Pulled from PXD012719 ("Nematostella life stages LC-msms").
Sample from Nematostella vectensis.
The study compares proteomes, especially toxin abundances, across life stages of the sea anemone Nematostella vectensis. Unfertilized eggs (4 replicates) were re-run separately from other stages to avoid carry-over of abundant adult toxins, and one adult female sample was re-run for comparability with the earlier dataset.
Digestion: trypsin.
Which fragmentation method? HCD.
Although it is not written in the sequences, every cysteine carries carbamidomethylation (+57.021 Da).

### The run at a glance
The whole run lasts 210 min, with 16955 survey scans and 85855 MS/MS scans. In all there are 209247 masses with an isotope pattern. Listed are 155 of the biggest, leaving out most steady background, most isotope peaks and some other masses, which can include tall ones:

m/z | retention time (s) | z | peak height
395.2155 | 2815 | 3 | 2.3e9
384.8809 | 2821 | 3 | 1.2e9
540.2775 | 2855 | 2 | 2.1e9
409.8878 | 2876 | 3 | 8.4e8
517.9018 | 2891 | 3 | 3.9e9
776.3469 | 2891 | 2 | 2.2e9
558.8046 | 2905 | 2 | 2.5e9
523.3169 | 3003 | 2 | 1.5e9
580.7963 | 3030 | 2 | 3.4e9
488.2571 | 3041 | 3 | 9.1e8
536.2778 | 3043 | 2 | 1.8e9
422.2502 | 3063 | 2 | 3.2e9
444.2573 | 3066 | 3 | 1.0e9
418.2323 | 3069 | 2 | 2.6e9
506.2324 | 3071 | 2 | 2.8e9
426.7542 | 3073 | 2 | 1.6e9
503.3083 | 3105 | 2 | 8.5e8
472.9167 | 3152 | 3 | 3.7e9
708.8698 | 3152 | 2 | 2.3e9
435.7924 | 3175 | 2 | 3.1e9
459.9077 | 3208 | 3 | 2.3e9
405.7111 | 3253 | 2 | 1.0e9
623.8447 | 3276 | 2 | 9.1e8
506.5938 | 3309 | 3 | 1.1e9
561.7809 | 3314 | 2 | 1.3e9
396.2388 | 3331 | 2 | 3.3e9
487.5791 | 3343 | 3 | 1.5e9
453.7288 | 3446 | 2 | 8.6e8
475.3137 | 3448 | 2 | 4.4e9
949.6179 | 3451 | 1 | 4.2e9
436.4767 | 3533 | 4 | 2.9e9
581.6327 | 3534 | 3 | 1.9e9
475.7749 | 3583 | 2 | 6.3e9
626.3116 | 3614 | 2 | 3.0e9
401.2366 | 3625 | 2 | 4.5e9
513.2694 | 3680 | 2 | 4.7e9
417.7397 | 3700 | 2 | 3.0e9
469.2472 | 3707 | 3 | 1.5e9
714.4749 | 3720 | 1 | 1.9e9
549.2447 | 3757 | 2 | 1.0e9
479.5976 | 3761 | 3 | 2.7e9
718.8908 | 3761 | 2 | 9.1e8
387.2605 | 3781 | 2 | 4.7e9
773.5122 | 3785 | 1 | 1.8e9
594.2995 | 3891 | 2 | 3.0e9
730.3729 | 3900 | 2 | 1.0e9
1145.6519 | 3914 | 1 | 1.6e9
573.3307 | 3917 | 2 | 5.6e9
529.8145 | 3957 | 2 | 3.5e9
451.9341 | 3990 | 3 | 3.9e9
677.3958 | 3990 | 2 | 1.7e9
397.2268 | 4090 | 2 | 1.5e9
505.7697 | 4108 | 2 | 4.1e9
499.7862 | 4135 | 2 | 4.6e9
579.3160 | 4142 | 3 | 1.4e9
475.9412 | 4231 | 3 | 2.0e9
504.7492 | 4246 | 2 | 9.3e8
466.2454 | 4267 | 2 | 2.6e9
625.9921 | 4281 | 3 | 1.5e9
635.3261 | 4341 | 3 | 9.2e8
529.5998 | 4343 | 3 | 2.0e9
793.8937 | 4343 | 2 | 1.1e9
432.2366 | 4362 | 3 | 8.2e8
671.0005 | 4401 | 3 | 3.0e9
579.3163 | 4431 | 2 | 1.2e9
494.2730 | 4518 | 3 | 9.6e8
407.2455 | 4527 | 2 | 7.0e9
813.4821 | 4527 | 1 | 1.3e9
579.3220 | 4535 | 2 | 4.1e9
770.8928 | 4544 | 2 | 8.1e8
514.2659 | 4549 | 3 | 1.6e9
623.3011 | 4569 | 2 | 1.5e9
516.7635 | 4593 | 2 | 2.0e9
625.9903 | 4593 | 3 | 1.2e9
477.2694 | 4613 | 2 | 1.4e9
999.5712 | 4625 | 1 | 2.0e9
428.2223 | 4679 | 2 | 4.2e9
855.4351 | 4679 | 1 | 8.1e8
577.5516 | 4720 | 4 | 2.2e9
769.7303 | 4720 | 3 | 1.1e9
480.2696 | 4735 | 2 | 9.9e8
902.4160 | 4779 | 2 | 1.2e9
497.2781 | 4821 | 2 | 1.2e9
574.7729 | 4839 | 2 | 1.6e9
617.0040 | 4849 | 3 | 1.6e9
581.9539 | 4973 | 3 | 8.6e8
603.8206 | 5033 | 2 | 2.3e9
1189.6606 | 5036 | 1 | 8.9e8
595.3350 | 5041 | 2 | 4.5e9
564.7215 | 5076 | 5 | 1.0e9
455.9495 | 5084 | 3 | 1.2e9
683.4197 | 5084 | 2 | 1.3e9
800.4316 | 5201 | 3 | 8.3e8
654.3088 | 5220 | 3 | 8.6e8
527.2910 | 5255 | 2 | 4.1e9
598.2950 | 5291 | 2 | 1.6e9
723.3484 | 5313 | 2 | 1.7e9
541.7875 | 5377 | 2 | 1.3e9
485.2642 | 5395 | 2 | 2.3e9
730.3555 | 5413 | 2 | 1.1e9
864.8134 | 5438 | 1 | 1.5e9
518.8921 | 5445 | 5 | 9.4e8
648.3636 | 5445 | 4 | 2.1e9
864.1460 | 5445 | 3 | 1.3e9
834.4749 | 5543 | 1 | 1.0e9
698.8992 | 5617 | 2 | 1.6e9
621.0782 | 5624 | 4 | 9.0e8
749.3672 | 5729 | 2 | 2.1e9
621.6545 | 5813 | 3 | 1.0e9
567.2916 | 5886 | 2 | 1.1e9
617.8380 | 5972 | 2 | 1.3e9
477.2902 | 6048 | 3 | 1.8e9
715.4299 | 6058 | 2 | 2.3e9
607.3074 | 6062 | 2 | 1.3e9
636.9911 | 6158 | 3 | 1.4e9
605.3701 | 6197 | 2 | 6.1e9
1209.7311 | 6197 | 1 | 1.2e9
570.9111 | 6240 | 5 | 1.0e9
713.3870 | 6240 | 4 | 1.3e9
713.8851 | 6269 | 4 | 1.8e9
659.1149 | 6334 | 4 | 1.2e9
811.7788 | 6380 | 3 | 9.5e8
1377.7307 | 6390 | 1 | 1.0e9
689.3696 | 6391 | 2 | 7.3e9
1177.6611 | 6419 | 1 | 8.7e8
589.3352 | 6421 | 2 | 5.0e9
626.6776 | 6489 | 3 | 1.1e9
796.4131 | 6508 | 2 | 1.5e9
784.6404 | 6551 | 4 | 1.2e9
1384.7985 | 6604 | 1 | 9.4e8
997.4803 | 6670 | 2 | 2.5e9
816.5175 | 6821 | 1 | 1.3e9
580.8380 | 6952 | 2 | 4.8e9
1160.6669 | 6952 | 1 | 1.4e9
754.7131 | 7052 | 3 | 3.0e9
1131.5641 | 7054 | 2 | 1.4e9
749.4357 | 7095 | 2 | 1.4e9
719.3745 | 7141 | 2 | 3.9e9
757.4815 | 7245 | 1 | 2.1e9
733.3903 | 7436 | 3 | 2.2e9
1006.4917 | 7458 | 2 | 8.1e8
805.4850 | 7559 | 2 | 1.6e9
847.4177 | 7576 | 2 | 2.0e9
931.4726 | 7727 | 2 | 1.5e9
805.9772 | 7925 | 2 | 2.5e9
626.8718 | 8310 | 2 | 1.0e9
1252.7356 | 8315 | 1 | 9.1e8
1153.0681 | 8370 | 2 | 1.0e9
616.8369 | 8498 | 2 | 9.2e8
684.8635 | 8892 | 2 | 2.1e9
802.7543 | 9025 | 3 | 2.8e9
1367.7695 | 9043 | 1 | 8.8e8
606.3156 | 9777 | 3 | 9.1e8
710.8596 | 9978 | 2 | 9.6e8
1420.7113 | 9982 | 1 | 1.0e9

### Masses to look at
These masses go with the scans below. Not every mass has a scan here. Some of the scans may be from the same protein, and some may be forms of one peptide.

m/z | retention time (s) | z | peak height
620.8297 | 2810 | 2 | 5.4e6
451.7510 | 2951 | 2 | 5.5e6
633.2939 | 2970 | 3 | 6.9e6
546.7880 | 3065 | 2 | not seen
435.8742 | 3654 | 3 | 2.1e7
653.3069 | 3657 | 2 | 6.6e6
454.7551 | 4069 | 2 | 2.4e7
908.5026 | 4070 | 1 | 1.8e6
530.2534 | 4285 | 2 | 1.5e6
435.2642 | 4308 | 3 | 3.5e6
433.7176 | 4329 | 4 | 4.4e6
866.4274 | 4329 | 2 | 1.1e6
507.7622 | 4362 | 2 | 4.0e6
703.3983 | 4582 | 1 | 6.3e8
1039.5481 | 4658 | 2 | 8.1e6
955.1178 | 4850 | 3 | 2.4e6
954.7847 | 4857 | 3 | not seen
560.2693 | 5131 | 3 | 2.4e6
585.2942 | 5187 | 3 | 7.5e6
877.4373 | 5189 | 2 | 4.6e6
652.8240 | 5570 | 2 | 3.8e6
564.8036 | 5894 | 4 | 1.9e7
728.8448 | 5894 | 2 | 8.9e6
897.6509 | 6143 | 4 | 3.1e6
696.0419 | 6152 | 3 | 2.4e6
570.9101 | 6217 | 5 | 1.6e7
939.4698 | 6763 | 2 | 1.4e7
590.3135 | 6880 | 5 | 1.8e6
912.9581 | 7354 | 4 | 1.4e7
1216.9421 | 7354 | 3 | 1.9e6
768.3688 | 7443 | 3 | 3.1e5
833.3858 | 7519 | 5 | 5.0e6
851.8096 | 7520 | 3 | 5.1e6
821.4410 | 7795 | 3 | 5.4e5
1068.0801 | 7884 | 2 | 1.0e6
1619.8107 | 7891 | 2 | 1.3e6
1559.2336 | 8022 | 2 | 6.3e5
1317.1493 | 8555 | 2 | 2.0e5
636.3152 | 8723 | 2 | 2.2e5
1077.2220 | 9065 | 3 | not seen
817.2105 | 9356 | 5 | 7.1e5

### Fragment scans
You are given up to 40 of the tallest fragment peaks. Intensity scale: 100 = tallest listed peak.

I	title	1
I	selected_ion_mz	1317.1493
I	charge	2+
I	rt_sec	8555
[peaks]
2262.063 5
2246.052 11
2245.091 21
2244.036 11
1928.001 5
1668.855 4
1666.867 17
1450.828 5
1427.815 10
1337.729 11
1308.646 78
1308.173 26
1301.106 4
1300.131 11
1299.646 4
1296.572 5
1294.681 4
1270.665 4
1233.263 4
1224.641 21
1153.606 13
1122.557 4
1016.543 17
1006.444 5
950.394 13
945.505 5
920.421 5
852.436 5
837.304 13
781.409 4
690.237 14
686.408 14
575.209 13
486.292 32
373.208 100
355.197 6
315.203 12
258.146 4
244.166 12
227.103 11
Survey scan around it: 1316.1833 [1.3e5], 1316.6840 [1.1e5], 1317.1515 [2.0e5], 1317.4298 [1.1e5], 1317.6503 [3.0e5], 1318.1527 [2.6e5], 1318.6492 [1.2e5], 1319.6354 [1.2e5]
Assignments:
- y3, 373.208
- y4, 486.292
- y6, 686.408
- y8, 945.505
- y9, 1016.543
- y10, 1153.606
- y11, 1224.641
- y12, 1337.729
- y15, 1666.867
- b11, 1296.572
- y2-H2O, 258.146
- y3-H2O, 355.197
- b5-NH3, 575.209
- b6-NH3, 690.237
- b7-NH3, 837.304
- b8-NH3, 950.394
- prec-NH3²⁺, 1308.646
- int. PE, 227.103
First choice: QYGNEDFLSELIAHACVSILPEK [very likely, 90%]
Source protein: T-complex protein 1 subunit theta (NEMVEDRAFT_v1g244189, A7SBU6)

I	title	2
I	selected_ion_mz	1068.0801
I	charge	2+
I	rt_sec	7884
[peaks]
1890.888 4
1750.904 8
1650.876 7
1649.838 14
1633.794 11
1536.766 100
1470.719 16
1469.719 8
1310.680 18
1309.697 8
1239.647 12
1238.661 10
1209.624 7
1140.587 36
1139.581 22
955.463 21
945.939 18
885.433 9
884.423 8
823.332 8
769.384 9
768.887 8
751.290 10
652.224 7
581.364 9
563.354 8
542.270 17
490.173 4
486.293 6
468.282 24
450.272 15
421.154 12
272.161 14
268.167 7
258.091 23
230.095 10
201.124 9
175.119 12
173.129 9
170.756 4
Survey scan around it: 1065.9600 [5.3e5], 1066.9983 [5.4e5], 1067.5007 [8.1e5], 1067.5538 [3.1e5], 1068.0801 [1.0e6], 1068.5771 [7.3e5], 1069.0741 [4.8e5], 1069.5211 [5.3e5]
Assignments:
- y1, 175.119
- y10, 1209.624
- y11, 1310.680
- y13, 1536.766
- y13²⁺, 768.887
- y14, 1649.838
- y15, 1750.904
- b2, 201.124
- b3, 272.161
- b5, 486.293
- b5-H2O, 468.282
- b6-H2O, 581.364
- a2, 173.129
- y13²⁺ iso1, 769.384
First choice: TVALTLPETGYELSVTWVR [very likely, 90%]
Source protein: SGNH hydrolase-type esterase domain-containing protein (NEMVEDRAFT_v1g238792, A7RJR5)
Likely co-fragmented peptide: SGVPCYCAVALALNDFGYR [z=2] - y4 542.270, y7 884.423, y8 955.463, y10 1139.581, y11 1238.661, y12 1309.697, y13 1469.719

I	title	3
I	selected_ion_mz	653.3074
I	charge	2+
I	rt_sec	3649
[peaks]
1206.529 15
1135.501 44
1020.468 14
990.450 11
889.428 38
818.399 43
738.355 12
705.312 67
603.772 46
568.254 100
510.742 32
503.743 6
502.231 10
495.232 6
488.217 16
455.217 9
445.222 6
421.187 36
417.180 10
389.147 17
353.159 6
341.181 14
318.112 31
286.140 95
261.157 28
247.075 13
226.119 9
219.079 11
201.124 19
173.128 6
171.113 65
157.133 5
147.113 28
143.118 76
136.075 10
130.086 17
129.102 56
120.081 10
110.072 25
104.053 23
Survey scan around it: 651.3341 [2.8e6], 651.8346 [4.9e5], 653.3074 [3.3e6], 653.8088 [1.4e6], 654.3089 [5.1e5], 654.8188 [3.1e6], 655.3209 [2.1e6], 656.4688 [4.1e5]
Assignments:
- y1, 147.113
- y2, 261.157
- y3, 421.187
- y4, 568.254
- y5, 705.312
- y5²⁺, 353.159
- y6, 818.399
- y7, 889.428
- y7²⁺, 445.222
- y8, 1020.468
- y8²⁺, 510.742
- y9, 1135.501
- y10, 1206.529
- y10²⁺, 603.772
- b2, 171.113
- b3, 286.140
- b4, 417.180
- b5, 488.217
- b7, 738.355
- y1-H2O, 129.102
- y1-NH3, 130.086
- y8-NH3²⁺, 502.231
- a2, 143.118
- int. DM-CO, 219.079
- int. DM, 247.075
- int. ADM, 318.112
- int. ADMA, 389.147
- immonium M, 104.053
- immonium H, 110.072
- immonium F, 120.081
First choice: VADMALHFCNK [near certain, 99%]
Source protein: T-complex protein 1 subunit theta (NEMVEDRAFT_v1g244189, A7SBU6)

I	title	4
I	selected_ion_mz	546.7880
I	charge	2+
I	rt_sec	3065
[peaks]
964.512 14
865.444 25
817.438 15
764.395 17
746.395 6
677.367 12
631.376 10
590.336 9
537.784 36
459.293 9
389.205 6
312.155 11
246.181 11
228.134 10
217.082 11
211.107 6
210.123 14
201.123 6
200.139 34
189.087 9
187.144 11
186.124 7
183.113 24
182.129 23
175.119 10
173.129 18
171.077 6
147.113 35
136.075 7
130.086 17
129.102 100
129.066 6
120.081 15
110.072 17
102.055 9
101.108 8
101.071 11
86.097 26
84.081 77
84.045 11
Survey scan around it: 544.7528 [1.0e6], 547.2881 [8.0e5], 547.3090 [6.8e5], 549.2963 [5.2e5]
Assignments:
- y1, 147.113
- y2, 246.181
- y5, 459.293
- y6, 590.336
- y7, 677.367
- y8, 764.395
- y9, 865.444
- y10, 964.512
- b2, 228.134
- y1-H2O, 129.102
- y1-NH3, 130.086
- b2-H2O, 210.123
- b2-NH3, 211.107
- b3-NH3, 312.155
- a1, 101.071
- a2, 200.139
- prec-H2O²⁺, 537.784
- immonium Q-NH3, 84.045
- immonium K-NH3, 84.081
- immonium K, 101.108
First choice: QVTSSMGGVVK [near certain, 99%]
Source protein: Charged multivesicular body protein 1b (NEMVEDRAFT_v1g226856, A7S5F7)

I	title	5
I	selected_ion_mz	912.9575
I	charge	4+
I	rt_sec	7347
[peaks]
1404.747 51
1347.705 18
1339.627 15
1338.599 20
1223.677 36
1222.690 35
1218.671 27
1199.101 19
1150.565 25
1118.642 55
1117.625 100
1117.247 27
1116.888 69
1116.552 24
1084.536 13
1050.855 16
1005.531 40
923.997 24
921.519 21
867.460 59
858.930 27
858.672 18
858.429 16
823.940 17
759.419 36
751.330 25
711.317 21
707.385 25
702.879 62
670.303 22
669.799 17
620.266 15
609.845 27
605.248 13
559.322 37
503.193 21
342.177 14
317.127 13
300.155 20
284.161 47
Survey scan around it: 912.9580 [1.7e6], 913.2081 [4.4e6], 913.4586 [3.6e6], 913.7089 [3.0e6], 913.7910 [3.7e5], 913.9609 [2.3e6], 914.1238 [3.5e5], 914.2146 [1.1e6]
Assignments:
- y5, 707.385
- y7, 921.519
- y9, 1117.625
- y9²⁺, 559.322
- y10, 1218.671
- y10²⁺, 609.845
- y12, 1404.747
- y12²⁺, 702.879
- y13²⁺, 759.419
- y14²⁺, 823.940
- y15²⁺, 867.460
- y16²⁺, 923.997
- y17²⁺, 1005.531
- y29³⁺, 1116.552
- b3-H2O, 284.161
- int. TTP, 300.155
- y29³⁺ iso1, 1116.888
First choice: VTTPTTEDLGHCDLVYLSEIGETPVTIFKQER [very likely, 90%]
Source protein: T-complex protein 1 subunit theta (NEMVEDRAFT_v1g244189, A7SBU6)

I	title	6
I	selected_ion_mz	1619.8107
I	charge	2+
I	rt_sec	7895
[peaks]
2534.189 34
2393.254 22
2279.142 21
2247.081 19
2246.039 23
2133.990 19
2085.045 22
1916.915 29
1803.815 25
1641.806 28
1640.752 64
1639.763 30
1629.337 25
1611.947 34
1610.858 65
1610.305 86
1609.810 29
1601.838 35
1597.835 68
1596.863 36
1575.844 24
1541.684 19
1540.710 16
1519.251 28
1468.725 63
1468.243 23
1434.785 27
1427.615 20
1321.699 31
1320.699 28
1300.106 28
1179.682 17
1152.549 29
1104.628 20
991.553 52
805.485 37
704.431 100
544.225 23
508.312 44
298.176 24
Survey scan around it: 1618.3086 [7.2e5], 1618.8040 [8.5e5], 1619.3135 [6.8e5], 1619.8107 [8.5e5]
Assignments:
- y4, 508.312
- y6, 704.431
- y7, 805.485
- y9, 991.553
- y10, 1104.628
- y12, 1320.699
- y14, 1596.863
- b11, 1152.549
- b13, 1427.615
- b14, 1540.710
- b15, 1639.763
- prec-NH3²⁺, 1609.810
- int. TPV, 298.176
- int. PTTED, 544.225
- y12 iso1, 1321.699
- prec-NH3²⁺ iso1, 1610.305
- b15 iso1, 1640.752
First choice: VTTPTTEDLGHCDLVYLSEIGETPVTIFK selected as M+3 [very likely, 90%]
Source protein: T-complex protein 1 subunit theta (NEMVEDRAFT_v1g244189, A7SBU6)

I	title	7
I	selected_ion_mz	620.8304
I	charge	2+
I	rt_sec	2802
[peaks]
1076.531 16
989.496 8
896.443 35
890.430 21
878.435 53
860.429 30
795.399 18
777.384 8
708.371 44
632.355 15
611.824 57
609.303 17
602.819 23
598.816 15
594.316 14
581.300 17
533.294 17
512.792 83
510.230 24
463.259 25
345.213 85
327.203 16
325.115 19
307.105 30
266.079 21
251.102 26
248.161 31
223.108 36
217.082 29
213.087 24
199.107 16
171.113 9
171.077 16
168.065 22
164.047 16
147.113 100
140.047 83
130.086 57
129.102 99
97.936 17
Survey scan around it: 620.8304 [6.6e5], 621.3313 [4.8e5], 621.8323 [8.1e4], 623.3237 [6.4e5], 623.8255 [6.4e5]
Assignments: no assignments
First choice: unidentified

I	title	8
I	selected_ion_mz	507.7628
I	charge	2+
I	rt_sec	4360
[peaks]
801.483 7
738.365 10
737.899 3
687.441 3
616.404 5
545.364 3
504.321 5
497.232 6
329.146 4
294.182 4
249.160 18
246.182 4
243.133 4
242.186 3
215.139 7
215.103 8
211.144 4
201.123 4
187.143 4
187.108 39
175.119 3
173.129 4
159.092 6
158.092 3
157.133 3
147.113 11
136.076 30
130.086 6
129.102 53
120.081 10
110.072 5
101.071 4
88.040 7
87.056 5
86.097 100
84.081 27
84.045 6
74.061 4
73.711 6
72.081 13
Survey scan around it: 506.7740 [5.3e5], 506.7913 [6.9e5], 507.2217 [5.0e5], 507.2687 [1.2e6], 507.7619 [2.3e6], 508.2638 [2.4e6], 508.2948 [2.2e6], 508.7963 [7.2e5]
Assignments:
- y1, 147.113
- y2, 246.182
- y6, 738.365
- y1-H2O, 129.102
- y1-NH3, 130.086
- a2, 249.160
- immonium V, 72.081
- immonium T, 74.061
- immonium E-H2O, 84.045
- immonium K-NH3, 84.081
- immonium L/I, 86.097
- immonium D, 88.040
- immonium F, 120.081
- immonium Y, 136.076
First choice: LYTFDEVK [very likely, 90%]
Source protein: Cytochrome b5 (NEMVEDRAFT_v1g107007, A7S6Y9)

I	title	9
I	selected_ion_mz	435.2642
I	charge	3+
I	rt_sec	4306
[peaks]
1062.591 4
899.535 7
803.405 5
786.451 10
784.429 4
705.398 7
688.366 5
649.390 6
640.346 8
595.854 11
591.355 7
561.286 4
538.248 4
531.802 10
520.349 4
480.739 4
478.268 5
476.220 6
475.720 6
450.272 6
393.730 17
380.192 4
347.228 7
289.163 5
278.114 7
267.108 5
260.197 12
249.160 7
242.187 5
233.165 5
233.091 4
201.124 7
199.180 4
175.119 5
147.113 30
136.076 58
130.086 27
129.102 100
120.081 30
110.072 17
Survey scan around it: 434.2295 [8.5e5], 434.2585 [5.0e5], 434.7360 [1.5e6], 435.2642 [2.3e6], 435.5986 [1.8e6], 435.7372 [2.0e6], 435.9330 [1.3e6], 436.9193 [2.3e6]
Assignments:
- y1, 147.113
- y2, 260.197
- y4, 520.349
- y5, 649.390
- y6, 786.451
- y6²⁺, 393.730
- y7, 899.535
- y7²⁺, 450.272
- y8, 1062.591
- y8²⁺, 531.802
- y9²⁺, 595.854
- b2, 242.187
- b6, 784.429
- y1-H2O, 129.102
- y1-NH3, 130.086
- int. HE, 267.108
- int. LHE, 380.192
- immonium H, 110.072
- immonium F, 120.081
- immonium Y, 136.076
First choice: IKYLHELFLK [near certain, 99%]
Source protein: SGNH hydrolase-type esterase domain-containing protein (NEMVEDRAFT_v1g238792, A7RJR5)

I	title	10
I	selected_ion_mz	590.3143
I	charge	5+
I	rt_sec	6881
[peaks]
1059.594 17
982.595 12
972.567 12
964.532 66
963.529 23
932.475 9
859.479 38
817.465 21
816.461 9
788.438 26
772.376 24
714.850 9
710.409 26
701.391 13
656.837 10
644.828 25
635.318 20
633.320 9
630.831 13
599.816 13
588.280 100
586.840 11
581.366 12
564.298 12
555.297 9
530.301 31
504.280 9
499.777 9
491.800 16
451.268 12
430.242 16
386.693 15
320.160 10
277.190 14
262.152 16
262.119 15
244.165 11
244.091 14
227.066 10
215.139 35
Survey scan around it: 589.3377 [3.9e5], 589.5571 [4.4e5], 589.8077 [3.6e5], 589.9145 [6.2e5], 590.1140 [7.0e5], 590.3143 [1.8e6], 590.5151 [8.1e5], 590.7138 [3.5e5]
Assignments:
- y3, 451.268
- y6, 788.438
- y7, 859.479
- y7²⁺, 430.242
- y8, 972.567
- y9, 1059.594
- y9²⁺, 530.301
- y10²⁺, 586.840
- b8, 932.475
- b10²⁺, 588.280
- b11²⁺, 644.828
First choice: LMTHHQALQDIIEDQLSLASIHYLR selected as M+2 [very likely, 90%]
Source protein: Intraflagellar transport protein 56 (NEMVEDRAFT_v1g138962, A7SZB0)

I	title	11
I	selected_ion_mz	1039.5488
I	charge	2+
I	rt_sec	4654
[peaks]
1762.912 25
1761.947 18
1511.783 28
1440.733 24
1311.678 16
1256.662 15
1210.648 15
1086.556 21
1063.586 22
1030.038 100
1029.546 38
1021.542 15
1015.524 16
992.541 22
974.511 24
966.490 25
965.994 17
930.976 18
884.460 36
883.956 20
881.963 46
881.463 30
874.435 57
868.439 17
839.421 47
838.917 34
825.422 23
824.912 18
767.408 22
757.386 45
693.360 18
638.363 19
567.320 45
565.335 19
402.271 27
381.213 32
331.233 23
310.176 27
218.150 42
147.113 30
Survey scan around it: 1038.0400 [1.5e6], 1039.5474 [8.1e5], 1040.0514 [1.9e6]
Assignments:
- y1, 147.113
- y2, 218.150
- y3, 331.233
- y4, 402.271
- y5, 565.335
- y9, 992.541
- y10, 1063.586
- y11, 1210.648
- y12, 1311.678
- y13, 1440.733
- y14, 1511.783
- y15²⁺, 824.912
- b5, 567.320
- b6, 638.363
- b7, 767.408
- b8, 868.439
- b9, 1015.524
- b10, 1086.556
- b12, 1256.662
- b13²⁺, 693.360
- b14²⁺, 757.386
- b15²⁺, 838.917
- b16²⁺, 874.435
- b17²⁺, 930.976
- b18²⁺, 966.490
- b15²⁺ iso1, 839.421
First choice: KLTSHAETFAGLEQYAIAK [near certain, 99%]
Source protein: T-complex protein 1 subunit theta (NEMVEDRAFT_v1g244189, A7SBU6)

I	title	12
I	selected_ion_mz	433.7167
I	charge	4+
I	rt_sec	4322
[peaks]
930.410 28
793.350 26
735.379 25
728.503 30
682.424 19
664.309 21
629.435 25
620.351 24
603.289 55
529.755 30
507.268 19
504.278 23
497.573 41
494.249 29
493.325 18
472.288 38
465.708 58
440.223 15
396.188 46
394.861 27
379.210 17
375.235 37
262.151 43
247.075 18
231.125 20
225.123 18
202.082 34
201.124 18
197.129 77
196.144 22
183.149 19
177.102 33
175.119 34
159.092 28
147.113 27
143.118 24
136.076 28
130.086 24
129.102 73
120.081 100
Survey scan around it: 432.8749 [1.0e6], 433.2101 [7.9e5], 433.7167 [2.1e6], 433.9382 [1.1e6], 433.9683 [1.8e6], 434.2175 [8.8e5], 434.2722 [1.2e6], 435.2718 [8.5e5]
Assignments:
- y1, 175.119
- y2, 262.151
- y3, 375.235
- y4, 504.278
- y5, 664.309
- y6, 793.350
- y7, 930.410
- y7²⁺, 465.708
- y8²⁺, 529.755
- y9²⁺, 603.289
- y10³⁺, 440.223
- y12³⁺, 497.573
- b2-NH3, 225.123
- b4-H2O, 396.188
- int. LS, 201.124
- immonium F, 120.081
First choice: QLGDIFKHECELSR [near certain, 99%]
Source protein: Beta-lactamase (NEMVEDRAFT_v1g246955, A7SRL2)

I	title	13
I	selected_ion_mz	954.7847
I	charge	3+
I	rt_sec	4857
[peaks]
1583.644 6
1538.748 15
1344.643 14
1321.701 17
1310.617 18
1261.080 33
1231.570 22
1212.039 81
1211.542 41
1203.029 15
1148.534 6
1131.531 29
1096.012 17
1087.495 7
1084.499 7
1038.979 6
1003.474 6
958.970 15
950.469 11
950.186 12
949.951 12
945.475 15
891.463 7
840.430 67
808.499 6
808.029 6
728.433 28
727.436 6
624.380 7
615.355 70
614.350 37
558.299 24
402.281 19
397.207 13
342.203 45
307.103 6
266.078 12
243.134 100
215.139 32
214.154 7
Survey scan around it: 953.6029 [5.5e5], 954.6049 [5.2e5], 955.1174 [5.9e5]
Assignments:
- y5, 558.299
- y8, 840.430
- y10, 1084.499
- y11, 1231.570
- y12, 1344.643
- y14, 1538.748
- y18²⁺, 958.970
- y19²⁺, 1038.979
- y20²⁺, 1096.012
- y21²⁺, 1131.531
- y23²⁺, 1261.080
- y24²⁺, 1310.617
- b2, 243.134
- b3, 342.203
- b11, 1211.542
- y18-H2O²⁺, 949.951
- y18-NH3²⁺, 950.469
- y20-NH3²⁺, 1087.495
- y22-NH3²⁺, 1203.029
- a2, 215.139
First choice: IEVVCANCGAHLGHLFEDGPQPTGQR [near certain, 99%]
Source protein: Peptide-methionine (R)-S-oxide reductase (NEMVEDRAFT_v1g90236, A7RQQ7)

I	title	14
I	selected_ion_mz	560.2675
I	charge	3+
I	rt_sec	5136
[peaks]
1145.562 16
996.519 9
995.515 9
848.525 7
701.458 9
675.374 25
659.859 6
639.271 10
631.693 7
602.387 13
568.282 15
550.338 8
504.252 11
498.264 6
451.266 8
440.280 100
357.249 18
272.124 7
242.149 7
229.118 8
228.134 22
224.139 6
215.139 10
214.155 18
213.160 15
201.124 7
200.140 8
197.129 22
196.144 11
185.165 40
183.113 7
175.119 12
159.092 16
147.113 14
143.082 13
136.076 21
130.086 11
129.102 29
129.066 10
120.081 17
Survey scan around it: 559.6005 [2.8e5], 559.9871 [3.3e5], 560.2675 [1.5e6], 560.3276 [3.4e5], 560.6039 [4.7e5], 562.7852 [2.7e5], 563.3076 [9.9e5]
Assignments:
- y1, 175.119
- y10²⁺, 568.282
- a2, 215.139
- immonium W, 159.092
First choice: ELDWSDDSSKDLLR [toss-up, 60%]
Source protein: Phosphodiesterase (NEMVEDRAFT_v1g110219, A7S9Q1), if the peptide is right

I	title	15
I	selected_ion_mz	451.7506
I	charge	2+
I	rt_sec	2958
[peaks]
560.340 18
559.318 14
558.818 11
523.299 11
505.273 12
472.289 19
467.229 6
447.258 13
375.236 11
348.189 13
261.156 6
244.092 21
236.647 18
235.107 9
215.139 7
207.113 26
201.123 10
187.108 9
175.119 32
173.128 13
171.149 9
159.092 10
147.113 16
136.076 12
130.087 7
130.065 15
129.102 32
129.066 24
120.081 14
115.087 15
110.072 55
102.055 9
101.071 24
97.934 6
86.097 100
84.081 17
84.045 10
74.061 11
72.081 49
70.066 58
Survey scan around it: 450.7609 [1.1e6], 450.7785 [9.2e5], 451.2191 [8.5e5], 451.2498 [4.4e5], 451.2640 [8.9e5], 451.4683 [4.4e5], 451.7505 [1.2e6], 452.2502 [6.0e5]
Assignments:
- y1, 147.113
- y3, 261.156
- y4, 348.189
- y5, 447.258
- y6, 560.340
- b2, 129.066
- b3, 244.092
- y1-H2O, 129.102
- y1-NH3, 130.087
- y2-NH3, 187.108
- a2, 101.071
- immonium V, 72.081
- immonium K-NH3, 84.081
- immonium L/I, 86.097
First choice: GADVIVSGGK [near certain, 99%]
Source protein: T-complex protein 1 subunit theta (NEMVEDRAFT_v1g244189, A7SBU6)

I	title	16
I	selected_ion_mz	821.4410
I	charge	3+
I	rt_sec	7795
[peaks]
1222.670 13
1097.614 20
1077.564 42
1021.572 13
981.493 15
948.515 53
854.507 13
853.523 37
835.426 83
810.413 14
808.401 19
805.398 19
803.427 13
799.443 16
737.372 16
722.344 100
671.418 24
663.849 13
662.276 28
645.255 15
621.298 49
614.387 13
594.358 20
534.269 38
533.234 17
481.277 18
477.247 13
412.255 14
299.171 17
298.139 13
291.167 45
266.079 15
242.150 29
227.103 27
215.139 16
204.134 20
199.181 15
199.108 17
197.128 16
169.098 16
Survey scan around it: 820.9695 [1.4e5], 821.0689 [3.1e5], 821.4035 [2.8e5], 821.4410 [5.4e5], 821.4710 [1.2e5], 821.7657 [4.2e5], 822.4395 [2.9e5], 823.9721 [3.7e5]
Assignments:
- y2, 204.134
- y3, 291.167
- y4, 477.247
- y5, 534.269
- y6, 621.298
- y7, 722.344
- y8, 835.426
- y9, 948.515
- y10, 1077.564
- y15²⁺, 805.398
- b2, 242.150
- b3, 299.171
- b4, 412.255
- b8, 853.523
- b12, 1222.670
- int. PA, 169.098
- int. IT-H2O, 197.128
- int. IT, 215.139
- int. PASNY, 533.234
- int. PASNYE, 662.276
First choice: LQGLLQSLPASNYEIITSGWSGK [very likely, 90%]
Source protein: SGNH hydrolase-type esterase domain-containing protein (NEMVEDRAFT_v1g238792, A7RJR5)

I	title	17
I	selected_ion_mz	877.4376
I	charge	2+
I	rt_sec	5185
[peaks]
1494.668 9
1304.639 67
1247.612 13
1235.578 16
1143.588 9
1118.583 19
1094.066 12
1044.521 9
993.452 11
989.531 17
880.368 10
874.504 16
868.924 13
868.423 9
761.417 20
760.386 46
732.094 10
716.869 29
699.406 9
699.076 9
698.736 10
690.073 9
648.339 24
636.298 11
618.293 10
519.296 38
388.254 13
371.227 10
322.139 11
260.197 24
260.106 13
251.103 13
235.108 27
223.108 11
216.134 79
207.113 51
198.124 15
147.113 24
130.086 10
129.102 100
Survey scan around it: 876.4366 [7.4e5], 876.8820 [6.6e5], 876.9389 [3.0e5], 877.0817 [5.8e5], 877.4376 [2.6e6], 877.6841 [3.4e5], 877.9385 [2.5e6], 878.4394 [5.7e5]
Assignments:
- y1, 147.113
- y2, 260.197
- y3, 388.254
- y4, 519.296
- y5, 648.339
- y6, 761.417
- y7, 874.504
- y8, 989.531
- y9, 1118.583
- y10, 1247.612
- y11, 1304.639
- y12²⁺, 716.869
- y13²⁺, 760.386
- b2, 235.108
- b3, 322.139
- b6, 636.298
- b8, 880.368
- b9, 993.452
- b11, 1235.578
- b11²⁺, 618.293
- b13, 1494.668
- y1-H2O, 129.102
- y1-NH3, 130.086
- y3-NH3, 371.227
- a2, 207.113
- prec-H2O²⁺, 868.423
- prec-NH3²⁺, 868.924
- int. SK-H2O, 198.124
- int. SK, 216.134
- int. MQ, 260.106
First choice: SFSKGEEDLLEMQIK [near certain, 99%]
Source protein: T-complex protein 1 subunit theta (NEMVEDRAFT_v1g244189, A7SBU6)

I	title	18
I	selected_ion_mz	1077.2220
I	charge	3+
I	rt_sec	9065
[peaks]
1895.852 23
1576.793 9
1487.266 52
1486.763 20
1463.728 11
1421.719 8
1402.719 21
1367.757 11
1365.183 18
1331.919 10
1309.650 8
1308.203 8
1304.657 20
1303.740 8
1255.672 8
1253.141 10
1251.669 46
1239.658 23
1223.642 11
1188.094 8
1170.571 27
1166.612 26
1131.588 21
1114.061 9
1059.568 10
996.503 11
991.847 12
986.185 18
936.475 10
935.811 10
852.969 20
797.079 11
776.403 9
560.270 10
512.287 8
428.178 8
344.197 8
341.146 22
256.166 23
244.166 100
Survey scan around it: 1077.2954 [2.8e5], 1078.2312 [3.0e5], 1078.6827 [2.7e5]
Assignments:
- y9, 936.475
- y11, 1170.571
- y14, 1463.728
- y15, 1576.793
- y22²⁺, 1166.612
- y24²⁺, 1251.669
- y25²⁺, 1308.203
First choice: VSSPQDIGLASNIAWLLGHVYAASTSTNVTR selected as M+1 [long shot, 35%] / VSSPQ(deam)DIGLASNIAWLLGHVYAASTSTNVTR [long shot, 20%]
Source protein: DUF3730 domain-containing protein (NEMVEDRAFT_v1g211371, A7SF91), if the peptide is right

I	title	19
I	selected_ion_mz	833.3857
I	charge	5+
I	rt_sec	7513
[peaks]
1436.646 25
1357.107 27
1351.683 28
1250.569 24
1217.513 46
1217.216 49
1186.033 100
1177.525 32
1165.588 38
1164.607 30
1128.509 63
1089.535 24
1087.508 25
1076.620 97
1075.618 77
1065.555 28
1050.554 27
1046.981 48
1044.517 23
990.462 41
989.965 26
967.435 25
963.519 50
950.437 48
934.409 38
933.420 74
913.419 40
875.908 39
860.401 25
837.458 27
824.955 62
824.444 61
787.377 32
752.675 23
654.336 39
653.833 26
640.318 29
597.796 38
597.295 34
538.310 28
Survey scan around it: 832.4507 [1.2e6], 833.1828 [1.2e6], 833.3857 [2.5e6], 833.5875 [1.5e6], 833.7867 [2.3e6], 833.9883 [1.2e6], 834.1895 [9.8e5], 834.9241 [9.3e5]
Assignments:
- y5, 640.318
- y6, 787.377
- y7, 950.437
- y8, 1087.508
- y9, 1250.569
- y10, 1436.646
- y13²⁺, 875.908
- y14²⁺, 933.420
- y15²⁺, 989.965
- y16²⁺, 1046.981
- y17²⁺, 1128.509
- y17³⁺, 752.675
- y18²⁺, 1186.033
- y21²⁺, 1357.107
- y18-NH3²⁺, 1177.525
- y15²⁺ iso1, 990.462
First choice: IANTNPDFKDFSVDNIDYNIDGKEWYHYFLCGYK selected as M+1 [likely, 75%] / IANTN(deam)PDFKDFSVDNIDYNIDGKEWYHYFLCGYK [long shot, 5%] / IAN(deam)TNPDFKDFSVDNIDYNIDGKEWYHYFLCGYK [long shot, 5%]
Source protein: N-acetylgalactosamine kinase (NEMVEDRAFT_v1g197607, A7RIH5)

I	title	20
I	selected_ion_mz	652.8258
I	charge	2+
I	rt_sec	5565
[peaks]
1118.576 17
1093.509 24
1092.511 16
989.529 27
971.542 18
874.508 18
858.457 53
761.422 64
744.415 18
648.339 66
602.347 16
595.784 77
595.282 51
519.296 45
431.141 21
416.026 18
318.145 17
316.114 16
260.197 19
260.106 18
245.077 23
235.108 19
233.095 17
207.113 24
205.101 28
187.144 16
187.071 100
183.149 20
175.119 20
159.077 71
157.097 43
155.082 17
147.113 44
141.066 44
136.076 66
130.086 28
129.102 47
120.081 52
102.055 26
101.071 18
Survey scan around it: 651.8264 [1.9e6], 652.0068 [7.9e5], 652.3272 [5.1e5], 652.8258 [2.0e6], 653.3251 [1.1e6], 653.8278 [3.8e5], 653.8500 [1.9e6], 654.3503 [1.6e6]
Compared with scan 17, the neutral mass is about 449.22 Da lighter. Shared peaks include that scan's y1, y2, y4, y5, y6, y7, y8 and y9. Moved by the same mass: scan 17's b6 to 187.071 (b2 here), b8 to 431.141 (b4 here).
Assignments:
- y1, 147.113
- y2, 260.197
- y4, 519.296
- y5, 648.339
- y6, 761.422
- y7, 874.508
- y8, 989.529
- y9, 1118.576
- b2, 187.071
- b3, 316.114
- b4, 431.141
- y1-H2O, 129.102
- y1-NH3, 130.086
- a2, 159.077
- int. ED, 245.077
- int. MQ, 260.106
- immonium Q, 101.071
- immonium E, 102.055
First choice: GEEDLLEMQIK [near certain, 99%]
Source protein: T-complex protein 1 subunit theta (NEMVEDRAFT_v1g244189, A7SBU6)

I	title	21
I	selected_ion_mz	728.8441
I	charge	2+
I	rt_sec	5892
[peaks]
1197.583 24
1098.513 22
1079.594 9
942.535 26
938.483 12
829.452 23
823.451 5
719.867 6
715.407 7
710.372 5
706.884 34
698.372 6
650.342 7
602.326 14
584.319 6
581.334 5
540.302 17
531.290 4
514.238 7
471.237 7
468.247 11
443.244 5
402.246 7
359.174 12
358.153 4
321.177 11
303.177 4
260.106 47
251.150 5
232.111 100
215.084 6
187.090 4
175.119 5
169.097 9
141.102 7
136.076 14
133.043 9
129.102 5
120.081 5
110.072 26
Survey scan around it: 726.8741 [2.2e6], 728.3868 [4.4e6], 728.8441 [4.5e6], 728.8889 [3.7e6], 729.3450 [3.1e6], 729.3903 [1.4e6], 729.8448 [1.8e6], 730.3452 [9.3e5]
Assignments:
- y3, 321.177
- y4, 468.247
- y5, 581.334
- y6, 710.372
- y7, 823.451
- y8, 938.483
- y9, 1098.513
- y10, 1197.583
- b2, 260.106
- b3, 359.174
- y1-H2O, 129.102
- a1, 133.043
- a2, 232.111
- immonium F, 120.081
First choice: CVVCDIELFSSK [near certain, 99%]
Source protein: Peptide-methionine (R)-S-oxide reductase (NEMVEDRAFT_v1g90236, A7RQQ7)

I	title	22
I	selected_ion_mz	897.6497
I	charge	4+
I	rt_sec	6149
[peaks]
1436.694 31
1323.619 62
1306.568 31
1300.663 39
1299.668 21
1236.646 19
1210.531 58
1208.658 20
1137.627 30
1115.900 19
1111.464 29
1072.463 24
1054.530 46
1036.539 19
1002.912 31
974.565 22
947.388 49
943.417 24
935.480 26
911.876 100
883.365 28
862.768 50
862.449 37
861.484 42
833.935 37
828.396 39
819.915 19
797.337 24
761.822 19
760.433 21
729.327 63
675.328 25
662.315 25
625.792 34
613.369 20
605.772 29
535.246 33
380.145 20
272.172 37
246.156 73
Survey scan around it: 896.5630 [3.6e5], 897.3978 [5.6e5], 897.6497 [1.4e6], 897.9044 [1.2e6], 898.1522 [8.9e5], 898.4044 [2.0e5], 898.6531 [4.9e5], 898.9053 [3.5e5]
Assignments:
- y2, 246.156
- y5, 535.246
- y7, 729.327
- y8, 828.396
- y9, 943.417
- y10, 1072.463
- y12, 1306.568
- y14²⁺, 761.822
- y15²⁺, 797.337
- y17²⁺, 883.365
- y18²⁺, 911.876
- y19²⁺, 947.388
- b10, 1111.464
- b11, 1210.531
- b11²⁺, 605.772
- b12, 1323.619
- b12²⁺, 662.315
- b13, 1436.694
- y20-NH3²⁺, 1002.912
First choice: FLDEHPGGEEVLLEQAGGDASESFEDVGHSSDAR selected as M+1 [very likely, 85%] / FLDEHPGGEEVLLEQ(deam)AGGDASESFEDVGHSSDAR [long shot, 5%]
Source protein: Cytochrome b5 (NEMVEDRAFT_v1g107007, A7S6Y9)

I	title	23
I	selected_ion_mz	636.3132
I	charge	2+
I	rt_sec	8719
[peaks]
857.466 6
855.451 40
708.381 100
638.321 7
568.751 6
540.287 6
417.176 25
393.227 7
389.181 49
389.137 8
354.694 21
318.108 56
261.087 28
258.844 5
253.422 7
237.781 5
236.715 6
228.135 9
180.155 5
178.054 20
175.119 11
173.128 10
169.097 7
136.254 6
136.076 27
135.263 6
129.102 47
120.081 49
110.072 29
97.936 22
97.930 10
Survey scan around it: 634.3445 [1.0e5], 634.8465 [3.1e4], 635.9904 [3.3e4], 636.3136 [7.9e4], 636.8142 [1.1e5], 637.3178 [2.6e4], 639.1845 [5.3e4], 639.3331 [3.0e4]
Assignments:
- y1, 175.119
- y3, 393.227
- y4, 540.287
- y6, 708.381
- y6²⁺, 354.694
- y7, 855.451
- b2, 261.087
- b3, 318.108
- b4, 417.176
- a4, 389.181
- int. PA, 169.097
- immonium F, 120.081
- immonium Y, 136.076
First choice: YN(-nh3)GVFPAFFAR [likely, 70%]
Source protein: N-acetylgalactosamine kinase (NEMVEDRAFT_v1g197607, A7RIH5), if the peptide is right

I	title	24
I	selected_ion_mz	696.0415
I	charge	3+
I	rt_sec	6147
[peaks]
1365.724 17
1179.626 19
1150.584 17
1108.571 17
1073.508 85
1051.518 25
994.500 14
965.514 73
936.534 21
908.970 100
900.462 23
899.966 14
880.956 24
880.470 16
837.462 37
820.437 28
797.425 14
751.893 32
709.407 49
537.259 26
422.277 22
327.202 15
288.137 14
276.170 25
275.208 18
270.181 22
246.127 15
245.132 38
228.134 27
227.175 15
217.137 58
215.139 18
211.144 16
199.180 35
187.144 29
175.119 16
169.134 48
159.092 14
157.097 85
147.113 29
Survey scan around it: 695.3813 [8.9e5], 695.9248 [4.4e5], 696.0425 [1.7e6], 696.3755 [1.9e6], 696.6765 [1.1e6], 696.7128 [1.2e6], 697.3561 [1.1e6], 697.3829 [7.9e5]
Assignments:
- y1, 147.113
- y2, 275.208
- y3, 422.277
- y6, 709.407
- y7, 837.462
- y8, 936.534
- y12, 1365.724
- y13²⁺, 751.893
- y16²⁺, 880.470
- y17²⁺, 908.970
- y18²⁺, 965.514
- b1, 157.097
- b2, 270.181
- b3, 327.202
- b10, 1051.518
- b11, 1150.584
- y7-NH3, 820.437
- y17-H2O²⁺, 899.966
- y17-NH3²⁺, 900.462
- int. VQ, 228.134
- int. FK, 276.170
- int. GMV, 288.137
First choice: (carb)-ILGSGIHNSEVVQGMVFKK [very likely, 85%]
Source protein: T-complex protein 1 subunit theta (NEMVEDRAFT_v1g244189, A7SBU6)

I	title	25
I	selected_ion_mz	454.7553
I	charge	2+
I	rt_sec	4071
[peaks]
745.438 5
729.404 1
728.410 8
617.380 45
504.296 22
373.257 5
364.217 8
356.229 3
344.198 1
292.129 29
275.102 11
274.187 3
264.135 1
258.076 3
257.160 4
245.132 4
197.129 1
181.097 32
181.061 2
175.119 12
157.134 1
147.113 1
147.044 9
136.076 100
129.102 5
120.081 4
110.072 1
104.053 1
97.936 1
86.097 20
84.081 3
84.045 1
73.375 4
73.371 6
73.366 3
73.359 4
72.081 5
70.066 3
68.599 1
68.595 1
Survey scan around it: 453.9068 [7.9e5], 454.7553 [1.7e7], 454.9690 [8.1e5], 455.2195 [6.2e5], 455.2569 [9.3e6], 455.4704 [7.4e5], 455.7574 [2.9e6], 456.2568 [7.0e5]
Assignments:
- y1, 175.119
- y2, 274.187
- y3, 373.257
- y4, 504.296
- y5, 617.380
- y6, 745.438
- b2, 292.129
- y2-NH3, 257.160
- y3-NH3, 356.229
- y6-NH3, 728.410
- b2-NH3, 275.102
- a2, 264.135
- int. IM, 245.132
- int. IMV, 344.198
- immonium V, 72.081
- immonium Q-NH3, 84.045
- immonium L/I, 86.097
- immonium M, 104.053
- immonium Y, 136.076
First choice: YQIMVVR [near certain, 99%]
Source protein: T-complex protein 1 subunit theta (NEMVEDRAFT_v1g244189, A7SBU6)

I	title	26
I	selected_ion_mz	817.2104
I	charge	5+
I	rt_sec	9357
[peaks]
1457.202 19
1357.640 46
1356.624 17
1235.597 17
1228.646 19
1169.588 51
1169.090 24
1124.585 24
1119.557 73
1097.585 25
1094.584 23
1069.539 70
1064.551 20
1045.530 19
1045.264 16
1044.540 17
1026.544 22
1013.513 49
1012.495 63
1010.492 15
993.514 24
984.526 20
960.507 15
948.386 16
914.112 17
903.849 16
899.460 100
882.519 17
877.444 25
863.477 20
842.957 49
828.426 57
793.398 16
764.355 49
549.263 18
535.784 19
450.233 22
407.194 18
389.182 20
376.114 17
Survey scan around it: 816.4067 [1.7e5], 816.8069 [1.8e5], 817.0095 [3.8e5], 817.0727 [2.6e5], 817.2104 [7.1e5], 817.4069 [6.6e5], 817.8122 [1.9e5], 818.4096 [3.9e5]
Assignments:
- y11, 1357.640
- y17²⁺, 1012.495
- y19²⁺, 1119.557
- y20²⁺, 1169.090
- b7, 828.426
- b8, 899.460
- b8²⁺, 450.233
- y20²⁺ iso1, 1169.588
First choice: RLSEVQDALGVSLDEMVTIVESTLHSEAYTKEELCK selected as M+2 [toss-up, 60%]
Source protein: N-acetylgalactosamine kinase (NEMVEDRAFT_v1g197607, A7RIH5), if the peptide is right

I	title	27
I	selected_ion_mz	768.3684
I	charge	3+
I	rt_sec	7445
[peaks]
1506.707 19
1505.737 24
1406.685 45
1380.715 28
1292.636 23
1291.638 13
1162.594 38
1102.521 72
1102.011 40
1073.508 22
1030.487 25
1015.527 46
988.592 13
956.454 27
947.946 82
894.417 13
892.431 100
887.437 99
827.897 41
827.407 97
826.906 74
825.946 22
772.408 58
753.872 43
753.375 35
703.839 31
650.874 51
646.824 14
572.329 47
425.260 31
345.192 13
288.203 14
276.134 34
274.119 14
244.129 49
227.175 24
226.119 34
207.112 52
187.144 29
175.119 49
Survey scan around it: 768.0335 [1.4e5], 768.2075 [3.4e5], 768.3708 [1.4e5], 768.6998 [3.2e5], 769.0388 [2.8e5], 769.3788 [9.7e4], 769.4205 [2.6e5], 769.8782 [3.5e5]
Assignments:
- y1, 175.119
- y2, 288.203
- y3, 425.260
- y4, 572.329
- y6, 772.408
- y7, 887.437
- y8, 1015.527
- y9, 1162.594
- y10, 1291.638
- y11, 1406.685
- y11²⁺, 703.839
- y12, 1505.737
- y12²⁺, 753.375
- y13²⁺, 826.906
- y14²⁺, 892.431
- y15²⁺, 956.454
- y17²⁺, 1073.508
- y18²⁺, 1102.011
- b3, 244.129
- y15-NH3²⁺, 947.946
- b3-H2O, 226.119
- int. FQ, 276.134
- y12²⁺ iso1, 753.872
- y13²⁺ iso1, 827.407
- y18²⁺ iso1, 1102.521
- y10 iso1, 1292.636
First choice: VGSFQMFVDEFKDAEFHLR selected as M+1 [near certain, 99%]
Source protein: Phosphatidylinositol 4-kinase type 2 (NEMVEDRAFT_v1g123184, A7SM03)

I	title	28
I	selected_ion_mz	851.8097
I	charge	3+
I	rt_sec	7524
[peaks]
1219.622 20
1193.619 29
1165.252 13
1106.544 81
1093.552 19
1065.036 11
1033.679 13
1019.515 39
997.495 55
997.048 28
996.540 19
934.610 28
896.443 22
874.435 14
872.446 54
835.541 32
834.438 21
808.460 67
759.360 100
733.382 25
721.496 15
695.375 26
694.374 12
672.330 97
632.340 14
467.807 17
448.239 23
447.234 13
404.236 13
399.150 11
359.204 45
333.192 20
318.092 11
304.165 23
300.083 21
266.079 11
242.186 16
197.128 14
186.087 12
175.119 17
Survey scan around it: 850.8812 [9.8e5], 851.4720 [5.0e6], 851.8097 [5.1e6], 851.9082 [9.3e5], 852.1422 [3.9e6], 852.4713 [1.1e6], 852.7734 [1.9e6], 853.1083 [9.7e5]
Assignments:
- y1, 175.119
- y3, 359.204
- y6, 672.330
- y7, 759.360
- y8, 872.446
- y9, 1019.515
- y10, 1106.544
- y11, 1219.622
- b7, 721.496
- b8, 835.541
- b9, 934.610
- b9²⁺, 467.807
- b10, 1033.679
- int. GQ, 186.087
- int. LK, 242.186
First choice: GILKPLVNVVDGQLSFLSPSEPSR selected as M+1 [near certain, 99%]
Source protein: Phosphodiesterase (NEMVEDRAFT_v1g110219, A7S9Q1)

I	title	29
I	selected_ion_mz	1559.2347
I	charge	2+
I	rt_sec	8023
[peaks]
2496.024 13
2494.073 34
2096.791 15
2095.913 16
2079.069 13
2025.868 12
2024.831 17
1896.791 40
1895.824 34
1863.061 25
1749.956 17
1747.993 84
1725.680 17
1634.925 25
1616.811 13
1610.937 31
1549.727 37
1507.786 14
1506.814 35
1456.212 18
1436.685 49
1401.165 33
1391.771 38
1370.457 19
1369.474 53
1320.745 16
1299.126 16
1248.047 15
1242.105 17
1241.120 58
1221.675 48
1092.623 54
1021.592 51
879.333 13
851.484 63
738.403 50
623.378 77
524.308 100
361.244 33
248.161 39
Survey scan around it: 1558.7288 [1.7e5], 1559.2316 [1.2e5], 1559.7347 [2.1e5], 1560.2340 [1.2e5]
Assignments:
- y2, 248.161
- y3, 361.244
- y4, 524.308
- y5, 623.378
- y6, 738.403
- y7, 851.484
- y9, 1021.592
- y10, 1092.623
- y11, 1221.675
- y12, 1320.745
- y13, 1391.771
- y14, 1506.814
- y15, 1634.925
- y16, 1747.993
- y23²⁺, 1241.120
- b8, 879.333
- b13, 1369.474
- b16, 1725.680
- b18, 1895.824
- b19, 2024.831
- b24, 2494.073
- prec-H2O²⁺, 1549.727
First choice: MNAGFDNECGSADIKDAVEAGILDVYLTK selected as M+1 [near certain, 99%]
Source protein: T-complex protein 1 subunit theta (NEMVEDRAFT_v1g244189, A7SBU6)

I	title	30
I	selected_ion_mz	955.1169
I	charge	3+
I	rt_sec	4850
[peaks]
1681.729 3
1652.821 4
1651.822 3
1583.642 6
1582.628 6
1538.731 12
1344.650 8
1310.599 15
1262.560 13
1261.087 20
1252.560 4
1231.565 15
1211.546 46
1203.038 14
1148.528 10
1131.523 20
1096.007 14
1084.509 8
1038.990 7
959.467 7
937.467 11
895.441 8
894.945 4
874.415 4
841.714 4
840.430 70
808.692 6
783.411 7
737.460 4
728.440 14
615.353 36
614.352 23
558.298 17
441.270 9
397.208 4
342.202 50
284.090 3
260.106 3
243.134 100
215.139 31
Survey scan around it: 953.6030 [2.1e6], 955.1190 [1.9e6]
Assignments:
- y5, 558.298
- y7, 783.411
- y8, 840.430
- y10, 1084.509
- y11, 1231.565
- y12, 1344.650
- y14, 1538.731
- y15, 1651.822
- y16²⁺, 894.945
- y19²⁺, 1038.990
- y20²⁺, 1096.007
- y21²⁺, 1131.523
- y23²⁺, 1261.087
- y24²⁺, 1310.599
- b2, 243.134
- b3, 342.202
- b4, 441.270
- b11, 1211.546
- y22-NH3²⁺, 1203.038
- y23-NH3²⁺, 1252.560
- a2, 215.139
- int. VC, 260.106
- y16²⁺ iso1, 895.441
- y15 iso1, 1652.821
First choice: IEVVCANCGAHLGHLFEDGPQPTGQR selected as M+1 [near certain, 99%]
Source protein: Peptide-methionine (R)-S-oxide reductase (NEMVEDRAFT_v1g90236, A7RQQ7)

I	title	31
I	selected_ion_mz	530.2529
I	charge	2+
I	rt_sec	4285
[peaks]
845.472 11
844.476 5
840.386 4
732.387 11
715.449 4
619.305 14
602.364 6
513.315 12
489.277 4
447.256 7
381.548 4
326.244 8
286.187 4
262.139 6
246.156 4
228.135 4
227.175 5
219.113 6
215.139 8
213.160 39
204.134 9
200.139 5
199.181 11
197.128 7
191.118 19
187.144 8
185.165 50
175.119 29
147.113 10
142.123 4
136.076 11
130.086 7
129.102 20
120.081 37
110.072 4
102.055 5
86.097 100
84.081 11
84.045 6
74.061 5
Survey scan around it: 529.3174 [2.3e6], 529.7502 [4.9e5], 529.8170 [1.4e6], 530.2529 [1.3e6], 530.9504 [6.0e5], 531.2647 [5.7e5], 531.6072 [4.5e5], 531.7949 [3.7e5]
Assignments:
- y1, 147.113
- y2, 262.139
- y7, 840.386
- b2, 219.113
- y1-H2O, 129.102
- y1-NH3, 130.086
- a2, 191.118
- immonium T, 74.061
- immonium K-NH3, 84.081
- immonium F, 120.081
- immonium Y, 136.076
First choice: AFTGAYWDK selected as M+1 [toss-up, 50%]
Source protein: Peptide-methionine (R)-S-oxide reductase (NEMVEDRAFT_v1g90236, A7RQQ7), if the peptide is right

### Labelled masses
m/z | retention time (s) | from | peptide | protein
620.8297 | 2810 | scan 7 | unlabelled | -
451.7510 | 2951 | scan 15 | GADVIVSGGK | T-complex protein 1 subunit theta (A7SBU6)
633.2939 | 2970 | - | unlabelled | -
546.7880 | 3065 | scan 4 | QVTSSMGGVVK | Charged multivesicular body protein 1b (A7S5F7)
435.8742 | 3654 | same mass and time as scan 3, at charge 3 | VADMALHFCNK | T-complex protein 1 subunit theta (A7SBU6)
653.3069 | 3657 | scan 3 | VADMALHFCNK | T-complex protein 1 subunit theta (A7SBU6)
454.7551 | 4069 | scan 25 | YQIMVVR | T-complex protein 1 subunit theta (A7SBU6)
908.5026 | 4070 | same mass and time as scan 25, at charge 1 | YQIMVVR | T-complex protein 1 subunit theta (A7SBU6)
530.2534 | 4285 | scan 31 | AFTGAYWDK selected as M+1 (only a guess) | Peptide-methionine (R)-S-oxide reductase (A7RQQ7), if the peptide is right
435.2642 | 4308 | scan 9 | IKYLHELFLK | SGNH hydrolase-type esterase domain-containing protein (A7RJR5)
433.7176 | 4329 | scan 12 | QLGDIFKHECELSR | Beta-lactamase (A7SRL2)
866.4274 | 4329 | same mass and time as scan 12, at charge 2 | QLGDIFKHECELSR | Beta-lactamase (A7SRL2)
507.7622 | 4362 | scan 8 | LYTFDEVK | Cytochrome b5 (A7S6Y9)
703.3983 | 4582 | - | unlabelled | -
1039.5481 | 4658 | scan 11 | KLTSHAETFAGLEQYAIAK | T-complex protein 1 subunit theta (A7SBU6)
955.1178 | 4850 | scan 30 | IEVVCANCGAHLGHLFEDGPQPTGQR selected as M+1 | Peptide-methionine (R)-S-oxide reductase (A7RQQ7)
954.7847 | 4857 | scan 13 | IEVVCANCGAHLGHLFEDGPQPTGQR | Peptide-methionine (R)-S-oxide reductase (A7RQQ7)
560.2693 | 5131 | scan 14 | ELDWSDDSSKDLLR (uncertain) | Phosphodiesterase (A7S9Q1), if the peptide is right
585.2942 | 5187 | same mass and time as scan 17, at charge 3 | SFSKGEEDLLEMQIK | T-complex protein 1 subunit theta (A7SBU6)
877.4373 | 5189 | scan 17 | SFSKGEEDLLEMQIK | T-complex protein 1 subunit theta (A7SBU6)
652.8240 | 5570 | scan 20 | GEEDLLEMQIK | T-complex protein 1 subunit theta (A7SBU6)
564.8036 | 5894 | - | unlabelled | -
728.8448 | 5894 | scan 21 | CVVCDIELFSSK | Peptide-methionine (R)-S-oxide reductase (A7RQQ7)
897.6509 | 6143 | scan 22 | FLDEHPGGEEVLLEQAGGDASESFEDVGHSSDAR selected as M+1 | Cytochrome b5 (A7S6Y9)
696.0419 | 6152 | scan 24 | (carb)-ILGSGIHNSEVVQGMVFKK | T-complex protein 1 subunit theta (A7SBU6)
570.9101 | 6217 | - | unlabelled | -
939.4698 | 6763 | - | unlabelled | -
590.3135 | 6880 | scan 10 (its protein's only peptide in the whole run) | LMTHHQALQDIIEDQLSLASIHYLR selected as M+2 | Intraflagellar transport protein 56 (A7SZB0) (rests on one peptide)
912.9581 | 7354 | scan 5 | VTTPTTEDLGHCDLVYLSEIGETPVTIFKQER | T-complex protein 1 subunit theta (A7SBU6)
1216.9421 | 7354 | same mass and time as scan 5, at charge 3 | VTTPTTEDLGHCDLVYLSEIGETPVTIFKQER | T-complex protein 1 subunit theta (A7SBU6)
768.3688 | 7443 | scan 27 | VGSFQMFVDEFKDAEFHLR selected as M+1 | Phosphatidylinositol 4-kinase type 2 (A7SM03)
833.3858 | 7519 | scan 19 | IANTNPDFKDFSVDNIDYNIDGKEWYHYFLCGYK selected as M+1 (modification uncertain) | N-acetylgalactosamine kinase (A7RIH5)
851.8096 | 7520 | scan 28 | GILKPLVNVVDGQLSFLSPSEPSR selected as M+1 | Phosphodiesterase (A7S9Q1)
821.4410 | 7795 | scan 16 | LQGLLQSLPASNYEIITSGWSGK | SGNH hydrolase-type esterase domain-containing protein (A7RJR5)
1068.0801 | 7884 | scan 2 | TVALTLPETGYELSVTWVR | SGNH hydrolase-type esterase domain-containing protein (A7RJR5)
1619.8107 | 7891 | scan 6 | VTTPTTEDLGHCDLVYLSEIGETPVTIFK selected as M+3 | T-complex protein 1 subunit theta (A7SBU6)
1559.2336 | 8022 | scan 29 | MNAGFDNECGSADIKDAVEAGILDVYLTK selected as M+1 | T-complex protein 1 subunit theta (A7SBU6)
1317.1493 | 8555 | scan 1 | QYGNEDFLSELIAHACVSILPEK | T-complex protein 1 subunit theta (A7SBU6)
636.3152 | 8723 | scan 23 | YN(-nh3)GVFPAFFAR (uncertain) | N-acetylgalactosamine kinase (A7RIH5), if the peptide is right
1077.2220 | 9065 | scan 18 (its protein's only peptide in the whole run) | VSSPQDIGLASNIAWLLGHVYAASTSTNVTR selected as M+1 (only a guess) | DUF3730 domain-containing protein (A7SF91), if the peptide is right (rests on one peptide)
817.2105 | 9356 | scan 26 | RLSEVQDALGVSLDEMVTIVESTLHSEAYTKEELCK selected as M+2 (uncertain) | N-acetylgalactosamine kinase (A7RIH5), if the peptide is right

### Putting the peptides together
- Scans 1, 3, 5, 6, 11, 15, 17, 20, 24, 25 and 29: 11 peptides of T-complex protein 1 subunit theta (NEMVEDRAFT_v1g244189, A7SBU6). These scans cover residues 171-193, 206-224, 266-280, 286-313, 335-366, 421-439 and 475-503 of its 543 residues.
- Scans 2, 9 and 16: 3 peptides of SGNH hydrolase-type esterase domain-containing protein (NEMVEDRAFT_v1g238792, A7RJR5). These scans cover residues 33-55, 100-109 and 116-134 of its 205 residues.
- Scans 8 and 22: 2 peptides of Cytochrome b5 (NEMVEDRAFT_v1g107007, A7S6Y9). These scans cover residues 9-16 and 38-71 of its 87 residues.
- Scans 13, 21 and 30: 2 peptides of Peptide-methionine (R)-S-oxide reductase (NEMVEDRAFT_v1g90236, A7RQQ7). These scans cover residues 42-53 and 87-112 of its 125 residues. Scan 31 may belong here too.